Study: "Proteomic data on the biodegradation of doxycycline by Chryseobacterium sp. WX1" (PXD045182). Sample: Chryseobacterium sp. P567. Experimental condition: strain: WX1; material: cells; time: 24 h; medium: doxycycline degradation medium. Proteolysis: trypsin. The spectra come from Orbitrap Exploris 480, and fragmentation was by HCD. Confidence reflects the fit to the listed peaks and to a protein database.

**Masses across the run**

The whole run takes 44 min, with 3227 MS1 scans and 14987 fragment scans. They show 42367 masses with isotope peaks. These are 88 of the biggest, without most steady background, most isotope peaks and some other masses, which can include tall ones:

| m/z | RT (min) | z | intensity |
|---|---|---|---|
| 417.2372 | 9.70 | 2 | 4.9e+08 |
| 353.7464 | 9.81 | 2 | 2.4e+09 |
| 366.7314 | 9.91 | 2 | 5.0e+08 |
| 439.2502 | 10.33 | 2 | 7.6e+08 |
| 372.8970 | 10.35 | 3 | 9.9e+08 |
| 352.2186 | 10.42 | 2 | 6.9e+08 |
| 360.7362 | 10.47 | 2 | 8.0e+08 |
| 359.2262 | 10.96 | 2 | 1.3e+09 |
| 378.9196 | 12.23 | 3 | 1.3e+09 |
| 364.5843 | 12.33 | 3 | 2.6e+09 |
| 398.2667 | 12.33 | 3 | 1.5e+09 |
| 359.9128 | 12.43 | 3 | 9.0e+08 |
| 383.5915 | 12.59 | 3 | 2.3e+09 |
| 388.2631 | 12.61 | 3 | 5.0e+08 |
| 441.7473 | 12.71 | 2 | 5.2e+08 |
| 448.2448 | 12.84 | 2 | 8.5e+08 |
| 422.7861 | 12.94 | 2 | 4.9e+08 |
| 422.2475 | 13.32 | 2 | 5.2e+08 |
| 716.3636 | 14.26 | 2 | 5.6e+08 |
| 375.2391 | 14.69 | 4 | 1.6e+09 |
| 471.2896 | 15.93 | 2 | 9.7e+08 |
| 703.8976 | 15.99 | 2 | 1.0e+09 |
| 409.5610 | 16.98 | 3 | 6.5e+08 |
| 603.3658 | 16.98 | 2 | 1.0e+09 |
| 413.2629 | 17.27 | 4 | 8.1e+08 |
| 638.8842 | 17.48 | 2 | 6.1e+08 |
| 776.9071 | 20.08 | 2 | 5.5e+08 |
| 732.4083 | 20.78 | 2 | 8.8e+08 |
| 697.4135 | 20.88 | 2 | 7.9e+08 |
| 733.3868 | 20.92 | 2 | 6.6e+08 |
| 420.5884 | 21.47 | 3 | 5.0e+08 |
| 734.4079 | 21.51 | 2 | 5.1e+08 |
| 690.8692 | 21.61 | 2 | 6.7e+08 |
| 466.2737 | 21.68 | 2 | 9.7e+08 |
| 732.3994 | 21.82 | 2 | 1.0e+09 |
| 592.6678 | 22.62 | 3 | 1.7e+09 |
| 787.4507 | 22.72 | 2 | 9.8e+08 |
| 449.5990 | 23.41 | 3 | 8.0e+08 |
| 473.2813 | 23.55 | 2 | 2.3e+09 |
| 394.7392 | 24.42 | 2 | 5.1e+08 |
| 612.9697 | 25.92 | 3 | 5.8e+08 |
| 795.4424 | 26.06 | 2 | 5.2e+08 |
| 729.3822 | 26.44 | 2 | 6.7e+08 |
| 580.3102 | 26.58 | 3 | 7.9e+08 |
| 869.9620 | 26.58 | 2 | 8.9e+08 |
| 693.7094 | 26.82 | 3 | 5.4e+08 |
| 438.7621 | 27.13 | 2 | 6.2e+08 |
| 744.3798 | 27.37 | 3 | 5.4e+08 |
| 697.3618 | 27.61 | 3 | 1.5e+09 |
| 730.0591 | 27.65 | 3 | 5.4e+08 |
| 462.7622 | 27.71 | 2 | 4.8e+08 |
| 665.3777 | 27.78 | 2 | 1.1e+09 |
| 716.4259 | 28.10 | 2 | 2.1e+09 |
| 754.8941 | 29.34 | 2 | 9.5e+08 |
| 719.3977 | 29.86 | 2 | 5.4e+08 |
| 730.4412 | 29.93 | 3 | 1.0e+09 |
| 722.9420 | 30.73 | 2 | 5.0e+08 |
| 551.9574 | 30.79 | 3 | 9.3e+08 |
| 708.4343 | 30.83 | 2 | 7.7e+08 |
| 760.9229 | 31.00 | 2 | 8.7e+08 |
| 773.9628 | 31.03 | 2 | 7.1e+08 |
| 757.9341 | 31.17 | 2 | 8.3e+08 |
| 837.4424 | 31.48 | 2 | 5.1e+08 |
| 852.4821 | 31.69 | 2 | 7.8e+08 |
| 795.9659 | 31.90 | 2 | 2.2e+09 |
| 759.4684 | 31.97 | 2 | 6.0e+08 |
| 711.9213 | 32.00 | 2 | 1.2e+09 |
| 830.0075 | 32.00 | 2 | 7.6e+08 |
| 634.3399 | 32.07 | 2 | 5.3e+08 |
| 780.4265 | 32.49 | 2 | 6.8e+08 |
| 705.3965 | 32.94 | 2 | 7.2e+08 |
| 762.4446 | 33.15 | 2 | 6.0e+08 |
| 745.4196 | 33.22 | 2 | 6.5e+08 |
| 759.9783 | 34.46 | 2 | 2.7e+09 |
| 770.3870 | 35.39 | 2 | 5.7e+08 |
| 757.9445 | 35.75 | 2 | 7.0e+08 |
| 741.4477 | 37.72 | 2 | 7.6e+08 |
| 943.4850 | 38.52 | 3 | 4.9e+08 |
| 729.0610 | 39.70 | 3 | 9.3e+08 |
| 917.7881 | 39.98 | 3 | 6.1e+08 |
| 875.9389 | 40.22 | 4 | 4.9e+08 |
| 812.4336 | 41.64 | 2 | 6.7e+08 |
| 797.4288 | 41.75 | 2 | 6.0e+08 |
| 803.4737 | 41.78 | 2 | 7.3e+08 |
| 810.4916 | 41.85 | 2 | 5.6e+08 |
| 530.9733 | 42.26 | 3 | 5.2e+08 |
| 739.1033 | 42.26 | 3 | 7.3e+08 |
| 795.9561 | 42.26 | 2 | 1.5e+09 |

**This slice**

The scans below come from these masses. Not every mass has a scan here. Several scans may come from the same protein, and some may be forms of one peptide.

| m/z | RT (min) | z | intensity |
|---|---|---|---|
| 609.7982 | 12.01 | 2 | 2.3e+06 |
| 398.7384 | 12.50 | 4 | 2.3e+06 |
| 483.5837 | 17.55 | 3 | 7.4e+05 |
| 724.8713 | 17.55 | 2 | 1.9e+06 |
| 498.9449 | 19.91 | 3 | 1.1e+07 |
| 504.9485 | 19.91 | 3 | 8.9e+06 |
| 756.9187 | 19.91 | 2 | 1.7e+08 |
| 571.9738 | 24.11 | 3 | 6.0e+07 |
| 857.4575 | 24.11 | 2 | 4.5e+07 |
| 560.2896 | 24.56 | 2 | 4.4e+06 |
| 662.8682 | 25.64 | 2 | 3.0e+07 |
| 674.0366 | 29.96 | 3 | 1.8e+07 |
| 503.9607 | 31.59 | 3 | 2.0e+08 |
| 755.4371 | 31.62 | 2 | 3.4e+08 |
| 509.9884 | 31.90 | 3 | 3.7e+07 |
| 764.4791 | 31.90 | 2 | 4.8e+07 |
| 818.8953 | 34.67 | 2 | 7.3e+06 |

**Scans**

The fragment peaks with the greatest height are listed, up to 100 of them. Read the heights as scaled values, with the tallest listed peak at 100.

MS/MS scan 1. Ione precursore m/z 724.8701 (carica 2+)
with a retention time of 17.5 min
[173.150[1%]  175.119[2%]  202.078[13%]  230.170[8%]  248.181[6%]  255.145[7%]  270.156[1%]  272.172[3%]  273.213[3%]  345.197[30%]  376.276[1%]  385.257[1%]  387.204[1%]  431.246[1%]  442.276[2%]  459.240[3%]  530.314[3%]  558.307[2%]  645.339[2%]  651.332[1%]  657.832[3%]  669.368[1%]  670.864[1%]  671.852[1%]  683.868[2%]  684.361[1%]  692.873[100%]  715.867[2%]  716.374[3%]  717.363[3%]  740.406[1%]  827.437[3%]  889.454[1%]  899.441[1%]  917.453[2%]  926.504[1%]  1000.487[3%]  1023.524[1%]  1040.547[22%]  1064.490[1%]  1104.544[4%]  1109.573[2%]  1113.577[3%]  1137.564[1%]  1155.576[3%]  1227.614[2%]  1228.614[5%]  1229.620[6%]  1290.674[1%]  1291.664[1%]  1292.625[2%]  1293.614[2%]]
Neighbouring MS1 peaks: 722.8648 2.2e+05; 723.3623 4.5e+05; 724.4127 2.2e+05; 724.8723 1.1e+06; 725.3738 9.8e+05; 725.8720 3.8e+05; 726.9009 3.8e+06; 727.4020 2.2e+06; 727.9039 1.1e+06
Explained peaks:
175.119 y1
230.170 whole tag
255.145 y2-NH3
272.172 y2
345.197 b1
385.257 y3
431.246 a2
459.240 b2
530.314 a3
558.307 b3
645.339 b4
669.368 y7-CH4SO
692.873 parent-CH4SO^2
715.867 parent-H2O^2
716.374 b5
740.406 y8-CH4SO
827.437 y9-CH4SO
889.454 a8
899.441 b8-H2O
917.453 b8
926.504 y10-CH4SO
1000.487 b9-CH4SO
1040.547 y11-CH4SO
1064.490 b9
1104.544 y11
1113.577 b10-CH4SO
Sequence: [TMT6plex]-N[Deamidated]NVSAGGSM[Oxidation]LPR
Assignment confidence: almost certain

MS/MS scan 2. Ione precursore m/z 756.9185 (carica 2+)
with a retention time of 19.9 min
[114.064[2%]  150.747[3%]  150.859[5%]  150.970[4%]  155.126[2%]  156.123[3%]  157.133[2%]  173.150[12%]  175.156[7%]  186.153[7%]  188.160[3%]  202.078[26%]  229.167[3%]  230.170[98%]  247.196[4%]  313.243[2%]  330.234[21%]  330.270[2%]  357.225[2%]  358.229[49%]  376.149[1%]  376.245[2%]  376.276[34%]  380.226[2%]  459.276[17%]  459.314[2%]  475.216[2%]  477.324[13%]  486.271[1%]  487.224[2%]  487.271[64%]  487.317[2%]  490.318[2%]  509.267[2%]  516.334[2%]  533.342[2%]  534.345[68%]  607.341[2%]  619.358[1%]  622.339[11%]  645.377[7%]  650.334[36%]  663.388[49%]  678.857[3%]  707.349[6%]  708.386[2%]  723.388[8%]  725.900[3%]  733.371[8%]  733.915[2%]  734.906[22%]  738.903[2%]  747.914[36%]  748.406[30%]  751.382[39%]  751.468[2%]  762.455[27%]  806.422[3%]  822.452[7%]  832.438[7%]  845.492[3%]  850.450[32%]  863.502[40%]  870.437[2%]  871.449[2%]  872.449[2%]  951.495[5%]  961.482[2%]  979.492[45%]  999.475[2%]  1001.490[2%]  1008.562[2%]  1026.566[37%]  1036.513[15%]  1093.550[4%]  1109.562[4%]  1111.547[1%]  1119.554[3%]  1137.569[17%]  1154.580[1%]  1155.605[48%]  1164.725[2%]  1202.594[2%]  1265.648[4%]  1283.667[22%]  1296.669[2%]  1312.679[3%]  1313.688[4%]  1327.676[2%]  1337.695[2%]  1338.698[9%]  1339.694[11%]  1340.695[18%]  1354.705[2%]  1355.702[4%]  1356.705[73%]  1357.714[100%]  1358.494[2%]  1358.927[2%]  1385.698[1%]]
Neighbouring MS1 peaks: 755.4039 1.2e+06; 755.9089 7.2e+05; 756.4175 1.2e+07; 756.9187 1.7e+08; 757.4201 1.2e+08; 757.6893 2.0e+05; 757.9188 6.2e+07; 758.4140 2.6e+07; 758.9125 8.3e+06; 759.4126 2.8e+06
Explained peaks:
230.170 whole tag
330.234 a1
358.229 b1
376.276 y1
459.276 a2
459.314 y2-H2O
477.324 y2
487.271 b2
516.334 y3-H2O
534.345 y3
622.339 a3
645.377 y4-H2O
650.334 b3
663.388 y4
723.388 a4
733.371 b4-H2O
747.914 parent-H2O^2
748.406 parent-NH3^2
751.382 b4
762.455 y5
822.452 a5
832.438 b5-H2O
845.492 y6-H2O
850.450 b5
863.502 y6
951.495 a6
961.482 b6-H2O
979.492 b6
1008.562 y7-H2O
1026.566 y7
1036.513 b7
1109.562 a8
1119.554 b8-H2O
1137.569 b8
1155.605 y8
Sequence: [TMT6plex]-QEYTVEGTK[TMT6plex]
Assignment confidence: almost certain

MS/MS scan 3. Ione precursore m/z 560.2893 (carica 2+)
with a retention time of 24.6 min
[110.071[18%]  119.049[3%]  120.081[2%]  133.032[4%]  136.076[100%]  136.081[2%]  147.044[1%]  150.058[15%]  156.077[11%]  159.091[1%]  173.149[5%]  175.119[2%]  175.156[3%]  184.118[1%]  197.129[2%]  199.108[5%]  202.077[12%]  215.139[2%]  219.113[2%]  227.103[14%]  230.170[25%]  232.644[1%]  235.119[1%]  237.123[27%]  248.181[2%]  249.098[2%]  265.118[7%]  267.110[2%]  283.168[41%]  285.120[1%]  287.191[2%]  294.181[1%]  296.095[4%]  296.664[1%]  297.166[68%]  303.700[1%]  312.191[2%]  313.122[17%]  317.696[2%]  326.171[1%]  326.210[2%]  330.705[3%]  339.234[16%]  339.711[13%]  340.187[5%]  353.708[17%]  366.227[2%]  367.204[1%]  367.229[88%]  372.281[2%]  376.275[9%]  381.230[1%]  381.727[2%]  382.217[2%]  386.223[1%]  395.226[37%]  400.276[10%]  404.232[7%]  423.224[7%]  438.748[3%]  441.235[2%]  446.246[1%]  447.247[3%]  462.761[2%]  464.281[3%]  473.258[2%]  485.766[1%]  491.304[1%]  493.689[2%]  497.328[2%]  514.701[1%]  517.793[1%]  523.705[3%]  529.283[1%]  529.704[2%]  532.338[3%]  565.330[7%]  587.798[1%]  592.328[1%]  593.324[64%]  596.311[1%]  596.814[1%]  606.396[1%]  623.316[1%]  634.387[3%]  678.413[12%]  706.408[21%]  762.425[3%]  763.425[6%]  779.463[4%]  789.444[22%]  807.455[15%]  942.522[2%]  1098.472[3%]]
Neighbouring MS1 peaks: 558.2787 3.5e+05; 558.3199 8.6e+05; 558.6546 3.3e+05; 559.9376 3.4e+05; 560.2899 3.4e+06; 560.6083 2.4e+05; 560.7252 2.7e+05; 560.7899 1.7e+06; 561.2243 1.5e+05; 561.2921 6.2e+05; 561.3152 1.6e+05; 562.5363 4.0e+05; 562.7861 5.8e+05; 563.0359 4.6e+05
Explained peaks:
110.071 immonium H
136.076 immonium Y
150.058 y1
197.129 int IT-H2O
199.108 int PE-CO
215.139 int IT
227.103 int PE
230.170 whole tag
237.123 int TY-CO
265.118 int TY
313.122 y2
339.234 a1
340.187 int PEI
353.708 b4^2
367.229 b1
395.226 b5-H2O^2
404.232 b5^2
441.235 int PEIT
464.281 b2
485.766 b6^2
565.330 a3
593.324 b3
678.413 a4
706.408 b4
779.463 a5
789.444 b5-H2O
807.455 b5
Sequence: [TMT6plex]-HPEITYM
Assignment confidence: almost certain

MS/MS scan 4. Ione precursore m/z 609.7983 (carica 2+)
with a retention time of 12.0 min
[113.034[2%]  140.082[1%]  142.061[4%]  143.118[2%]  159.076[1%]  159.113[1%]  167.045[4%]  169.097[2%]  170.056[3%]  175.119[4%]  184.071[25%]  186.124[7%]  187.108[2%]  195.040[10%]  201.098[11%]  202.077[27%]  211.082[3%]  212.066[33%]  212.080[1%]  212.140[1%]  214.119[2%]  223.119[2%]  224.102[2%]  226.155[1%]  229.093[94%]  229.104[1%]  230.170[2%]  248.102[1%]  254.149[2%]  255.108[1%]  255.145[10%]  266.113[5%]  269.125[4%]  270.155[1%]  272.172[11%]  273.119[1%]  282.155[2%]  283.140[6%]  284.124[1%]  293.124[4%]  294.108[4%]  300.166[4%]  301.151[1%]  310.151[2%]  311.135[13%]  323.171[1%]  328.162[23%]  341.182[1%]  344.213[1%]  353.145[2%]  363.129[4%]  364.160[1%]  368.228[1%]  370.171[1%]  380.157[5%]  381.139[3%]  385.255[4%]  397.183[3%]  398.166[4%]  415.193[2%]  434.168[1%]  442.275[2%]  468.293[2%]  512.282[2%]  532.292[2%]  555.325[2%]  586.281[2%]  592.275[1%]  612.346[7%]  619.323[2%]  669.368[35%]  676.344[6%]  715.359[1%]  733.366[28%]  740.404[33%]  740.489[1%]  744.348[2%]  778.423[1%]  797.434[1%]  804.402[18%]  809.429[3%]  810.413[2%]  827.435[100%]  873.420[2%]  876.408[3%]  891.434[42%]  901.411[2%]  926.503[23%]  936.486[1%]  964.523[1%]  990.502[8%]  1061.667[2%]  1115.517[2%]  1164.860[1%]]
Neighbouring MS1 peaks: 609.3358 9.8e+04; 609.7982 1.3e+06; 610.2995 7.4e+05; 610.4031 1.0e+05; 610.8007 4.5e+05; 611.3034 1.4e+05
Compared with scan 1, the neutral mass is about 230.14 Da lighter. The peaks in common include scan 1's y1, y2 and y3. Moved by the same mass: that scan's b2 to 229.093, b3 to 328.162, b4 to 415.193.
Explained peaks:
159.076 int SA
159.113 int VS-CO
169.097 int VS-H2O
175.119 y1
186.124 int NV-CO
187.108 int VS
201.098 a2
211.082 b2-H2O
212.066 b2-NH3
214.119 int NV
229.093 b2
255.145 y2-NH3
272.172 y2
273.119 int SAGG
283.140 int NVS-H2O
300.166 a3
301.151 int NVS
310.151 b3-H2O
311.135 b3-NH3
328.162 b3
368.228 y3-NH3
385.255 y3
397.183 b4-H2O
398.166 b4-NH3
415.193 b4
468.293 y4-CH4SO
532.292 y4
555.325 y5-CH4SO
612.346 y6-CH4SO
619.323 y5
669.368 y7-CH4SO
676.344 y6
715.359 y7-H2O
733.366 y7
740.404 y8-CH4SO
804.402 y8
827.435 y9-CH4SO
873.420 y9-H2O
891.434 y9
926.503 y10-CH4SO
990.502 y10
Sequence: NNVSAGGSM[Oxidation]LPR
Assignment confidence: almost certain

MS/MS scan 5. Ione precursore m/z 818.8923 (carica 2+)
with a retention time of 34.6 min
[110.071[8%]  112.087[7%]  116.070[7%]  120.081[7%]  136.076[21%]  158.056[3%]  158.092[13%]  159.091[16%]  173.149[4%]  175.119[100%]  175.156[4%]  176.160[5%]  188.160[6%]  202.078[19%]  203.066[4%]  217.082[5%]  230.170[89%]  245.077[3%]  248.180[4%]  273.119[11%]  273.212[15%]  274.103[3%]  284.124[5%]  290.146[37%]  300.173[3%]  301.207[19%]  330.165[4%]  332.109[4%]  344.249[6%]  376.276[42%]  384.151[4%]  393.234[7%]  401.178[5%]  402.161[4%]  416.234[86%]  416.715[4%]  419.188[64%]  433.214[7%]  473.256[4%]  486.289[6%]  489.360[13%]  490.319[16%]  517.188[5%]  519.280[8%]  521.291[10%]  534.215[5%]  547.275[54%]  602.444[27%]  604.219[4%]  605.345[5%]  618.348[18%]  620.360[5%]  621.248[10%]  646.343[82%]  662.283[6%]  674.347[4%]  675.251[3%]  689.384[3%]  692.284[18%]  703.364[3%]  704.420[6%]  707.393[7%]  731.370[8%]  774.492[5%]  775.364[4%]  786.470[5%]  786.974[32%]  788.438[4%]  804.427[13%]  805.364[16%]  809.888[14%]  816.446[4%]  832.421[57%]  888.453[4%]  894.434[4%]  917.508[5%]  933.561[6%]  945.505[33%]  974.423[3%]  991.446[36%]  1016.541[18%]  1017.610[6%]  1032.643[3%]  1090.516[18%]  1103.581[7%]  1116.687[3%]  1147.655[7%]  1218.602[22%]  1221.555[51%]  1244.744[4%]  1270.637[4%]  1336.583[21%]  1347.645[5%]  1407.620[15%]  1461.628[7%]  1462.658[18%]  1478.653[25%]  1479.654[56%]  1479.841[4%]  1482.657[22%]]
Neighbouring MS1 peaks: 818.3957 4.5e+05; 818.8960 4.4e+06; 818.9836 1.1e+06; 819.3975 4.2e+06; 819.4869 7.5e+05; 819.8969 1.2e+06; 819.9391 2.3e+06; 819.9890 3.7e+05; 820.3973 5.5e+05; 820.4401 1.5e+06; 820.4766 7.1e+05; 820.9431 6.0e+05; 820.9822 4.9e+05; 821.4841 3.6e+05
Explained peaks:
112.087 immonium R-NH3
158.092 y1-NH3
159.091 immonium W
175.119 y1
203.066 int SD
217.082 int DE-CO
230.170 whole tag
245.077 int DE
273.119 y2-NH3
273.212 a1
274.103 int ASD
290.146 y2
300.173 int WL
301.207 b1
332.109 int SDE
401.178 y3-H2O
402.161 y3-NH3
416.234 b2
419.188 y3
517.188 y4-NH3
519.280 a3
534.215 y4
547.275 b3
604.219 y5-NH3
618.348 a4
621.248 y5
646.343 b4
675.251 y6-NH3
692.284 y6
804.427 a5
805.364 y7
809.888 parent-H2O^2
832.421 b5
917.508 a6
945.505 b6
974.423 y8-NH3
991.446 y8
1016.541 b7
1090.516 y9
1103.581 b8
1218.602 b9
1221.555 y10
1336.583 y11
1347.645 b10
Sequence: [TMT6plex]-ADMVWLASDEDR
Assignment confidence: almost certain

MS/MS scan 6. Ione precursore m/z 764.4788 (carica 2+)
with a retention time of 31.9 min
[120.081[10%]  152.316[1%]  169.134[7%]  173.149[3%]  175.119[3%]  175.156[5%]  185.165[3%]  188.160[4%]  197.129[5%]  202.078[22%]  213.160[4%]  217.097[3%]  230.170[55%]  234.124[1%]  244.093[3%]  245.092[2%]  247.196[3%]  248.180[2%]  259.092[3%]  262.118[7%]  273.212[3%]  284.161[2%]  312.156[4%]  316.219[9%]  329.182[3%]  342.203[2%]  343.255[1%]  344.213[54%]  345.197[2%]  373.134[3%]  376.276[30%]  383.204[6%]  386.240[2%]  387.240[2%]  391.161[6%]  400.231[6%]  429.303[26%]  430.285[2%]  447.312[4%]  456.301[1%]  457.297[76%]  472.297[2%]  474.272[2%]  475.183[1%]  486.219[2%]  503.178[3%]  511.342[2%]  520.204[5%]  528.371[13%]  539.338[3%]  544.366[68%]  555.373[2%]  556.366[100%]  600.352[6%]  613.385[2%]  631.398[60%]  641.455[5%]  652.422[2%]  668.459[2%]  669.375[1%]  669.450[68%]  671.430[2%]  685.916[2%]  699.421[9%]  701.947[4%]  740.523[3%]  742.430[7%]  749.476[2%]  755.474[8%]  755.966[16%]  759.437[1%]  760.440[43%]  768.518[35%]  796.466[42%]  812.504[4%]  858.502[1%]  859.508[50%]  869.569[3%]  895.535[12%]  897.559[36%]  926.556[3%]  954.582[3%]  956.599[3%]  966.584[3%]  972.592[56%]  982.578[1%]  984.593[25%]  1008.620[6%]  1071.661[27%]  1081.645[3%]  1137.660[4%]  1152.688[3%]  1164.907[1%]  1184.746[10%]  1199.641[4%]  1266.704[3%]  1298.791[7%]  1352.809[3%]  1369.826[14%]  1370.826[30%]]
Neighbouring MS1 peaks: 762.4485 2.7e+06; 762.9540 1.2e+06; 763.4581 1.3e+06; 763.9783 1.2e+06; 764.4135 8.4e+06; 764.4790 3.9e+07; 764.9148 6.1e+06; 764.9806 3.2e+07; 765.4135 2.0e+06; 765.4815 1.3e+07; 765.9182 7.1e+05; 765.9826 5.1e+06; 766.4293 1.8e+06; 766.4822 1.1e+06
Explained peaks:
185.165 int LV-CO
213.160 int LV
230.170 whole tag
316.219 a1
342.203 int IVE
344.213 b1
376.276 y1
429.303 a2
430.285 y2-NH3
447.312 y2
457.297 b2
528.371 a3
539.338 b3-NH3
544.366 y3
556.366 b3
613.385 y4-H2O
631.398 y4
641.455 a4
652.422 b4-NH3
669.450 b4
740.523 a5
742.430 y5-H2O
755.474 parent-H2O^2
755.966 parent-NH3^2
760.440 y5
768.518 b5
859.508 y6
869.569 a6
897.559 b6
954.582 y7-H2O
956.599 a7
966.584 b7-H2O
972.592 y7
984.593 b7
1071.661 y8
1081.645 b8
1152.688 b9
1184.746 y9
Sequence: [TMT6plex]-NLVIVESPAK[TMT6plex]
Assignment confidence: almost certain

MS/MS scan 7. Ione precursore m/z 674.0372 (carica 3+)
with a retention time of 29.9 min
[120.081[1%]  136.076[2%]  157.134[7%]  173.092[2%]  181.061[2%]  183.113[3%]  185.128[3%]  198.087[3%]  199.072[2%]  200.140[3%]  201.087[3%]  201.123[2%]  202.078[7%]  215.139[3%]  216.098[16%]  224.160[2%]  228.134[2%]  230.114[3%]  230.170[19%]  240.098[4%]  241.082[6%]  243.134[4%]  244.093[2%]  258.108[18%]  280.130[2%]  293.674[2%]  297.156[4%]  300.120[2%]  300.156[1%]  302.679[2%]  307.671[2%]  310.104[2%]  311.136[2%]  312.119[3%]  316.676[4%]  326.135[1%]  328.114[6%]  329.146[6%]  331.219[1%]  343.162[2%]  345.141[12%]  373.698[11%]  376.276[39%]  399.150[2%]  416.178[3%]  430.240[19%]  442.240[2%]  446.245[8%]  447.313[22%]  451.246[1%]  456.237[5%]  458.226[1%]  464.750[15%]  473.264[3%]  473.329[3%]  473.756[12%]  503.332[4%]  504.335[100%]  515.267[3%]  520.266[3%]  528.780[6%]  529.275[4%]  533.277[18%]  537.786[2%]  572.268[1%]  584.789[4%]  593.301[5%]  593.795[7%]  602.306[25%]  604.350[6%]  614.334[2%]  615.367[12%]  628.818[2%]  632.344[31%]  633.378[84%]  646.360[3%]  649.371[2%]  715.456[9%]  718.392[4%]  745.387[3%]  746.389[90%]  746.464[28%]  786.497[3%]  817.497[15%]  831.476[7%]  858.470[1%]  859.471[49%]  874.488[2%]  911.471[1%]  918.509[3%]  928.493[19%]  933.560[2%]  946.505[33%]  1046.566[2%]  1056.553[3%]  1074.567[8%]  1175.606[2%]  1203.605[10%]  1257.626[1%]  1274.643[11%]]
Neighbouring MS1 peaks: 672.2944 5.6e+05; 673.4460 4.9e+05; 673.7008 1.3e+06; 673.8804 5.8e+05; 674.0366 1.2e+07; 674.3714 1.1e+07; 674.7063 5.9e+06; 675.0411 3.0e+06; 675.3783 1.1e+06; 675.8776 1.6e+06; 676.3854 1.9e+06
Explained peaks:
157.134 int AI-CO
173.092 int EA-CO
183.113 int LS-H2O
185.128 int AI
198.087 int SQ-H2O
200.140 int NL-CO
201.087 int EA
201.123 int LS
215.139 int IE-CO
216.098 int SQ
224.160 y2^2
228.134 int NL
230.114 int QE-CO
230.170 whole tag
240.098 int QE-H2O
243.134 int IE
258.108 int QE
300.156 int IEG
311.136 int QEA-H2O
329.146 int QEA
331.219 b1
345.141 int SQE
376.276 y1
416.178 int DSVN
446.245 b2
447.313 y2
458.226 int LSQE
504.335 y3
515.267 b3-H2O
533.277 b3
604.350 a4
614.334 b4-H2O
615.367 y4-H2O
632.344 b4
633.378 y4
718.392 a5
746.389 b5
746.464 y5
817.497 y6
831.476 a6
859.471 b6
918.509 a7
928.493 b7-H2O
946.505 b7
1046.566 a8
1056.553 b8-H2O
1074.567 b8
1175.606 a9
1203.605 b9
1257.626 b10-NH3
1274.643 b10
Sequence: [TMT6plex]-TDSVNLSQEAIEGAK[TMT6plex]
Assignment confidence: almost certain

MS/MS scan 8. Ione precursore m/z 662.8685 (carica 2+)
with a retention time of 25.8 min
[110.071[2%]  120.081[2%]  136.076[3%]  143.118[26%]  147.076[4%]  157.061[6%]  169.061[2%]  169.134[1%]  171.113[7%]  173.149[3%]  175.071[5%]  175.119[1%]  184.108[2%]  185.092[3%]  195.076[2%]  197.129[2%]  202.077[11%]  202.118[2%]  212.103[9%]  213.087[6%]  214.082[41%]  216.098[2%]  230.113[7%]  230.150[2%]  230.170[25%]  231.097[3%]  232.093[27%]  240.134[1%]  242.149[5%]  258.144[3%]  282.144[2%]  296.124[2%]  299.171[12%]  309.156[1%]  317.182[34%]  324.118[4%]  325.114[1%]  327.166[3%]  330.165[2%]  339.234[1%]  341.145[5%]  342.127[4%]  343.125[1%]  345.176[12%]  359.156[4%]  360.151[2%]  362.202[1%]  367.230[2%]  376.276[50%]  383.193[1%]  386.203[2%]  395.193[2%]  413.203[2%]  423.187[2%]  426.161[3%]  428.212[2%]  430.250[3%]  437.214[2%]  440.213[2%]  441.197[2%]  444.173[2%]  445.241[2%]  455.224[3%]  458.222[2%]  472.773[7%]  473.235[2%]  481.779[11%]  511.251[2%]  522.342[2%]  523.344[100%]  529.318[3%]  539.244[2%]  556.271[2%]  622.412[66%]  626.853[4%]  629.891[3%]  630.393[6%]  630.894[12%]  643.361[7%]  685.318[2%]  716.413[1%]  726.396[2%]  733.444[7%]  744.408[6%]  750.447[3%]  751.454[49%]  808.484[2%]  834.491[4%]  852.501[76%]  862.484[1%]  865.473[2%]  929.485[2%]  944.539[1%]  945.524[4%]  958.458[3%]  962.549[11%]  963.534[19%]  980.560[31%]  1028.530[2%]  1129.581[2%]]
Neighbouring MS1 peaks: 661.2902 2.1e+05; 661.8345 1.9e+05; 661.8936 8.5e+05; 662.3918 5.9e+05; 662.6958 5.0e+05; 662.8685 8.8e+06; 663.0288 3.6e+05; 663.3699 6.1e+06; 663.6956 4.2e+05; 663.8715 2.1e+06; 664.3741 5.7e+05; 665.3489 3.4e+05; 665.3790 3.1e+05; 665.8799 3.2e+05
Explained peaks:
120.081 immonium F
143.118 int GI-CO
147.076 a2
157.061 b2-H2O
171.113 int GI
175.071 b2
202.118 int QT-CO
212.103 int QT-H2O
213.087 int TE-H2O
214.082 b3-H2O
230.113 int QT
230.170 whole tag
231.097 int TE
232.093 b3
240.134 int SGI-H2O
242.149 int IQ
258.144 int SGI
299.171 int GIQ
317.182 a4
327.166 b4-H2O
330.165 int TEV
341.145 int QTE-H2O
345.176 b4
359.156 int QTE
376.276 y1
386.203 int SGIQ
445.241 a5
455.224 b5-H2O
458.222 int QTEV
473.235 b5
481.779 y6-H2O^2
523.344 y2
556.271 b6-H2O
622.412 y3
685.318 b7-H2O
733.444 y4-H2O
751.454 y4
834.491 y5-H2O
852.501 y5
962.549 y6-H2O
963.534 y6-NH3
980.560 y6
Sequence: SSGIQTEVFK[TMT6plex]
Assignment confidence: almost certain

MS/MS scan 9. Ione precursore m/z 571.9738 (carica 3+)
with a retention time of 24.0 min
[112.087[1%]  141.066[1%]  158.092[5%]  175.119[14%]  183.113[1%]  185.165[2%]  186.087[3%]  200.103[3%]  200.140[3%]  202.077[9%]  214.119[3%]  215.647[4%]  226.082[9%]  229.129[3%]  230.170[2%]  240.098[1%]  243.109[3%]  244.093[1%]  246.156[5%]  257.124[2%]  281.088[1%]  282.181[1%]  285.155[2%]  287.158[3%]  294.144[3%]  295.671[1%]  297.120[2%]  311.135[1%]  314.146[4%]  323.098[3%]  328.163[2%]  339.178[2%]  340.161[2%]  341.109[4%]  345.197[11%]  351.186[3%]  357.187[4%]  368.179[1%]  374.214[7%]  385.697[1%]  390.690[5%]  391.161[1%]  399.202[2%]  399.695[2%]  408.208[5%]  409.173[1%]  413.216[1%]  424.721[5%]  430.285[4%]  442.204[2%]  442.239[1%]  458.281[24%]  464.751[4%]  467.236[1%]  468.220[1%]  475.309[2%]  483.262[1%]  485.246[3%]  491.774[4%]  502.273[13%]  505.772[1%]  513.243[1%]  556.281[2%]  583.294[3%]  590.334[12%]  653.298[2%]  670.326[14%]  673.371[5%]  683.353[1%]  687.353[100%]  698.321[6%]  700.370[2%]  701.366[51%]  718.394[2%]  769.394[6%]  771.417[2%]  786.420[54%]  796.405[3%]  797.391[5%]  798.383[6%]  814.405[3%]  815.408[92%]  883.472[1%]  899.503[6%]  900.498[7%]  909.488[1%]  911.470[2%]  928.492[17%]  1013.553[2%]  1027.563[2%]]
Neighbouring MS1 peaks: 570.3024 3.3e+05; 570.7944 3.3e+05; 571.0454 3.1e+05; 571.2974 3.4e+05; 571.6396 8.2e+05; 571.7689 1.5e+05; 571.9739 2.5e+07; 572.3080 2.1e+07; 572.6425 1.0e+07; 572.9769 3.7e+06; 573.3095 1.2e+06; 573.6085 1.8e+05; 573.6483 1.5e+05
Explained peaks:
112.087 immonium R-NH3
158.092 y1-NH3
175.119 y1
186.087 int NA
200.103 int AQ
214.119 int VN
229.129 y2-NH3
230.170 whole tag
243.109 int QN
244.093 int DQ
246.156 y2
257.124 int QQ
285.155 int VNA
287.158 y5^2
314.146 int NAQ
328.163 int AQQ
345.197 b1
357.187 y3-NH3
374.214 y3
413.216 int VNAQ
430.285 a2
442.204 int NAQQ
458.281 b2
485.246 y4-NH3
502.273 y4
556.281 y5-NH3
670.326 y6-NH3
673.371 a4
683.353 b4-H2O
687.353 y6
701.366 b4
769.394 y7-NH3
786.420 y7
797.391 b5-H2O
798.383 b5-NH3
815.408 b5
899.503 y8
900.498 a6
911.470 b6-NH3
928.492 b6
1013.553 y9
1027.563 b7
Sequence: [TMT6plex]-DIDQNLVNAQQAR
Assignment confidence: almost certain

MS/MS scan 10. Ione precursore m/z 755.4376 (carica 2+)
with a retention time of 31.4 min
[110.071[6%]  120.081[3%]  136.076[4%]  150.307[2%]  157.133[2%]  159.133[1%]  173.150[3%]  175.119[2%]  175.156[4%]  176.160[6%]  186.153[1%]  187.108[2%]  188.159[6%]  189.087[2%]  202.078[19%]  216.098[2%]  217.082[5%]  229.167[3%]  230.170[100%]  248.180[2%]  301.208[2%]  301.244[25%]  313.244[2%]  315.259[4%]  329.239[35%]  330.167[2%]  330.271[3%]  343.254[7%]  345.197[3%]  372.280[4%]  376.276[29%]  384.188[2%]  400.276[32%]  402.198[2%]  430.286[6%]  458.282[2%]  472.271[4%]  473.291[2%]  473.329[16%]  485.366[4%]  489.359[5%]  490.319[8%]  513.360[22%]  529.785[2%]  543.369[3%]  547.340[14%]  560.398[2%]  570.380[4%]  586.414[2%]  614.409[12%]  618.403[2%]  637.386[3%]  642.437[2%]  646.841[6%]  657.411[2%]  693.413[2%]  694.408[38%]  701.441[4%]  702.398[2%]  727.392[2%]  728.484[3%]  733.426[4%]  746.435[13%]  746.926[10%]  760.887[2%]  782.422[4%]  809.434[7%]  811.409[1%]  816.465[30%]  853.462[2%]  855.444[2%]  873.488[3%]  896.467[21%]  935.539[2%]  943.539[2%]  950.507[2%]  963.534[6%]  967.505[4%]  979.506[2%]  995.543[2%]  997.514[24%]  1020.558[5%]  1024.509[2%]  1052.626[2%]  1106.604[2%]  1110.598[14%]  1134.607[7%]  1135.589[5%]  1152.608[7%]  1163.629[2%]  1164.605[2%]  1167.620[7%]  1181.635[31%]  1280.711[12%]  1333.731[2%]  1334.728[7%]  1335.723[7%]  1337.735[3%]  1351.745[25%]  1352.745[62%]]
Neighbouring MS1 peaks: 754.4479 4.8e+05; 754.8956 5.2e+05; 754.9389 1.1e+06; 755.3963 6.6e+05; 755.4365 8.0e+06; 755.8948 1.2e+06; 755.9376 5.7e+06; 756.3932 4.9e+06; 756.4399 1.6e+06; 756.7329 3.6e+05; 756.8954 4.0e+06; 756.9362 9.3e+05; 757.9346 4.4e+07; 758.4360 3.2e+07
Explained peaks:
120.081 immonium F
189.087 int TS
230.170 whole tag
301.244 a1
329.239 b1
372.280 a2
376.276 y1
400.276 b2
473.291 y2-NH3
485.366 a3
490.319 y2
513.360 b3
547.340 y3
586.414 a4
614.409 b4
694.408 y4
701.441 b5
746.435 parent-H2O^2
746.926 parent-NH3^2
809.434 y5
816.465 b6
896.467 y6
935.539 a7
963.534 b7
979.506 y7-H2O
997.514 y7
1020.558 b8
1106.604 a9
1110.598 y8
1134.607 b9
1163.629 y9-H2O
1164.605 y9-NH3
1181.635 y9
Sequence: [TMT6plex]-VALTSDFGNK[TMT6plex]
Assignment confidence: almost certain
Probably co-isolated: [TMT6plex]-ISINSEFNK[TMT6plex], 2+, precursor 755.44. Ions: b2 430.286, b3 543.369, y3 637.386, b4 657.411, y5 853.462, b6 873.488, y6 967.505, y8 1167.620

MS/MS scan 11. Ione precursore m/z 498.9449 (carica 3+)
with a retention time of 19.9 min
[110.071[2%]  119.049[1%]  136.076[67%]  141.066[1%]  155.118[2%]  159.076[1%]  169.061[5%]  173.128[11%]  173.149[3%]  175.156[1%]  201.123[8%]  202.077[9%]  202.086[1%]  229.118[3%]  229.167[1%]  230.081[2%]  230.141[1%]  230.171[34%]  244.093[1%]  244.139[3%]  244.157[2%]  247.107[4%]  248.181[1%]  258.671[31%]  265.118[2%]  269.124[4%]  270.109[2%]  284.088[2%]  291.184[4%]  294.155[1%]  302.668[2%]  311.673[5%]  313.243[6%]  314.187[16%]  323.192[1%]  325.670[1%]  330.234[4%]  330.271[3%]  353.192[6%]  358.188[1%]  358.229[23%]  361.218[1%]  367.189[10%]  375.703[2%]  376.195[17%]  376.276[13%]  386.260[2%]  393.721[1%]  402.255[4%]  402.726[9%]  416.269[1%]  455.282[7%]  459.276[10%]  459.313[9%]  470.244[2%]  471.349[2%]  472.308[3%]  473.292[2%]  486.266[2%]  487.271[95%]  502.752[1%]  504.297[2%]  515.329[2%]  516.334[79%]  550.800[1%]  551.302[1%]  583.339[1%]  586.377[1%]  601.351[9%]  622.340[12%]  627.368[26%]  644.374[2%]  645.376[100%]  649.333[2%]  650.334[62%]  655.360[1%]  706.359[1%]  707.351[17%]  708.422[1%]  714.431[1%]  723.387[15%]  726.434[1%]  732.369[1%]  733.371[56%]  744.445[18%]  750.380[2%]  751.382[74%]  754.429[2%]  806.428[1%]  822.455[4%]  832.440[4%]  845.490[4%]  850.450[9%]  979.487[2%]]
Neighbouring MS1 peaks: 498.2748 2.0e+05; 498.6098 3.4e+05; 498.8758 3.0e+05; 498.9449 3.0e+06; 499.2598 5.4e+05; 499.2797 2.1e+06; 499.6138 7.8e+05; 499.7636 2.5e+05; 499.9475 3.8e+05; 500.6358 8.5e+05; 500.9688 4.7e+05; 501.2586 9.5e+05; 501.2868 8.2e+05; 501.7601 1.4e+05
Against scan 2, the neutral mass is about 18.01 Da lighter. Recurring here: scan 2's b1, b2, b3, b4, b5, b6 and y1. Moved by the same mass: that scan's y2 to 459.313, y3 to 516.334, y4 to 645.376, y5 to 744.445, y6 to 845.490.
Explained peaks:
136.076 immonium Y
141.066 int GT[Dehydrated]
173.128 int TV-CO
201.123 int TV
229.118 int VE
230.171 whole tag
247.107 int YT-H2O
258.671 y3^2
265.118 int YT
270.109 int EGT[Dehydrated]
314.187 y4-H2O^2
323.192 y4^2
330.234 a1
358.229 b1
376.276 y1
459.276 a2
459.313 y2
470.244 b2-NH3
487.271 b2
516.334 y3
622.340 a3
627.368 y4-H2O
645.376 y4
650.334 b3
723.387 a4
726.434 y5-H2O
733.371 b4-H2O
744.445 y5
751.382 b4
822.455 a5
832.440 b5-H2O
845.490 y6
850.450 b5
979.487 b6
Sequence: [TMT6plex]-QEYTVEGT[Dehydrated]K[TMT6plex]
Assignment confidence: highly likely

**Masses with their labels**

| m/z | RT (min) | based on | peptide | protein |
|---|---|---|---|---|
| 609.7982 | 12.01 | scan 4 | NNVSAGGSM[Oxidation]LPR | Efflux RND transporter permease subunit (A0A411DK41) |
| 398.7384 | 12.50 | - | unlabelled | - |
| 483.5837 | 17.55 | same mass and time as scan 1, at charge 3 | [TMT6plex]-N[Deamidated]NVSAGGSM[Oxidation]LPR | Efflux RND transporter permease subunit (A0A411DK41) |
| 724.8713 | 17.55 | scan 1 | [TMT6plex]-N[Deamidated]NVSAGGSM[Oxidation]LPR | Efflux RND transporter permease subunit (A0A411DK41) |
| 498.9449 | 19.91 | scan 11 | [TMT6plex]-QEYTVEGT[Dehydrated]K[TMT6plex] | Hemin ABC transporter substrate-binding protein (A0A411DLP3) |
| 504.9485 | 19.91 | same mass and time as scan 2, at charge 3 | [TMT6plex]-QEYTVEGTK[TMT6plex] | Hemin ABC transporter substrate-binding protein (A0A411DLP3) |
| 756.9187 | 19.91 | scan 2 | [TMT6plex]-QEYTVEGTK[TMT6plex] | Hemin ABC transporter substrate-binding protein (A0A411DLP3) |
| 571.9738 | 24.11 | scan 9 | [TMT6plex]-DIDQNLVNAQQAR | topA |
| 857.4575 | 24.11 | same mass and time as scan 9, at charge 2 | [TMT6plex]-DIDQNLVNAQQAR | topA |
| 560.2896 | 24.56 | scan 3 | [TMT6plex]-HPEITYM | Efflux RND transporter permease subunit (A0A411DK41) |
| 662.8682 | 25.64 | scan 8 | SSGIQTEVFK[TMT6plex] | Hemin ABC transporter substrate-binding protein (A0A411DLP3) |
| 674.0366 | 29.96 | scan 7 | [TMT6plex]-TDSVNLSQEAIEGAK[TMT6plex] | topA |
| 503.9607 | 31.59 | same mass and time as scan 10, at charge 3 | [TMT6plex]-VALTSDFGNK[TMT6plex] | DUF4292 domain-containing protein (A0AAD0YXD1) |
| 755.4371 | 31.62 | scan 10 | [TMT6plex]-VALTSDFGNK[TMT6plex] | DUF4292 domain-containing protein (A0AAD0YXD1) |
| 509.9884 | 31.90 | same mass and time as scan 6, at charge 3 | [TMT6plex]-NLVIVESPAK[TMT6plex] | topA |
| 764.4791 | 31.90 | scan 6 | [TMT6plex]-NLVIVESPAK[TMT6plex] | topA |
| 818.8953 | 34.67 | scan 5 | [TMT6plex]-ADMVWLASDEDR | topA |

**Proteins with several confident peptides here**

- Scans 1, 3 and 4: 2 peptides of Efflux RND transporter permease subunit (EU348_05800, A0A411DK41, Chryseobacterium indologenes). These scans cover residues 208-219 and 587-593 of its 1031 residues.
- Scans 2, 8 and 11: 2 peptides of Hemin ABC transporter substrate-binding protein (EU348_08890, A0A411DLP3, Chryseobacterium indologenes). These scans cover residues 118-136 of its 292 residues.
- Scans 5, 6, 7 and 9: 4 peptides of DNA topoisomerase 1 (topA, A0A411DNY2, Chryseobacterium indologenes). These scans cover residues 4-13, 73-84, 126-138 and 286-300 of its 858 residues.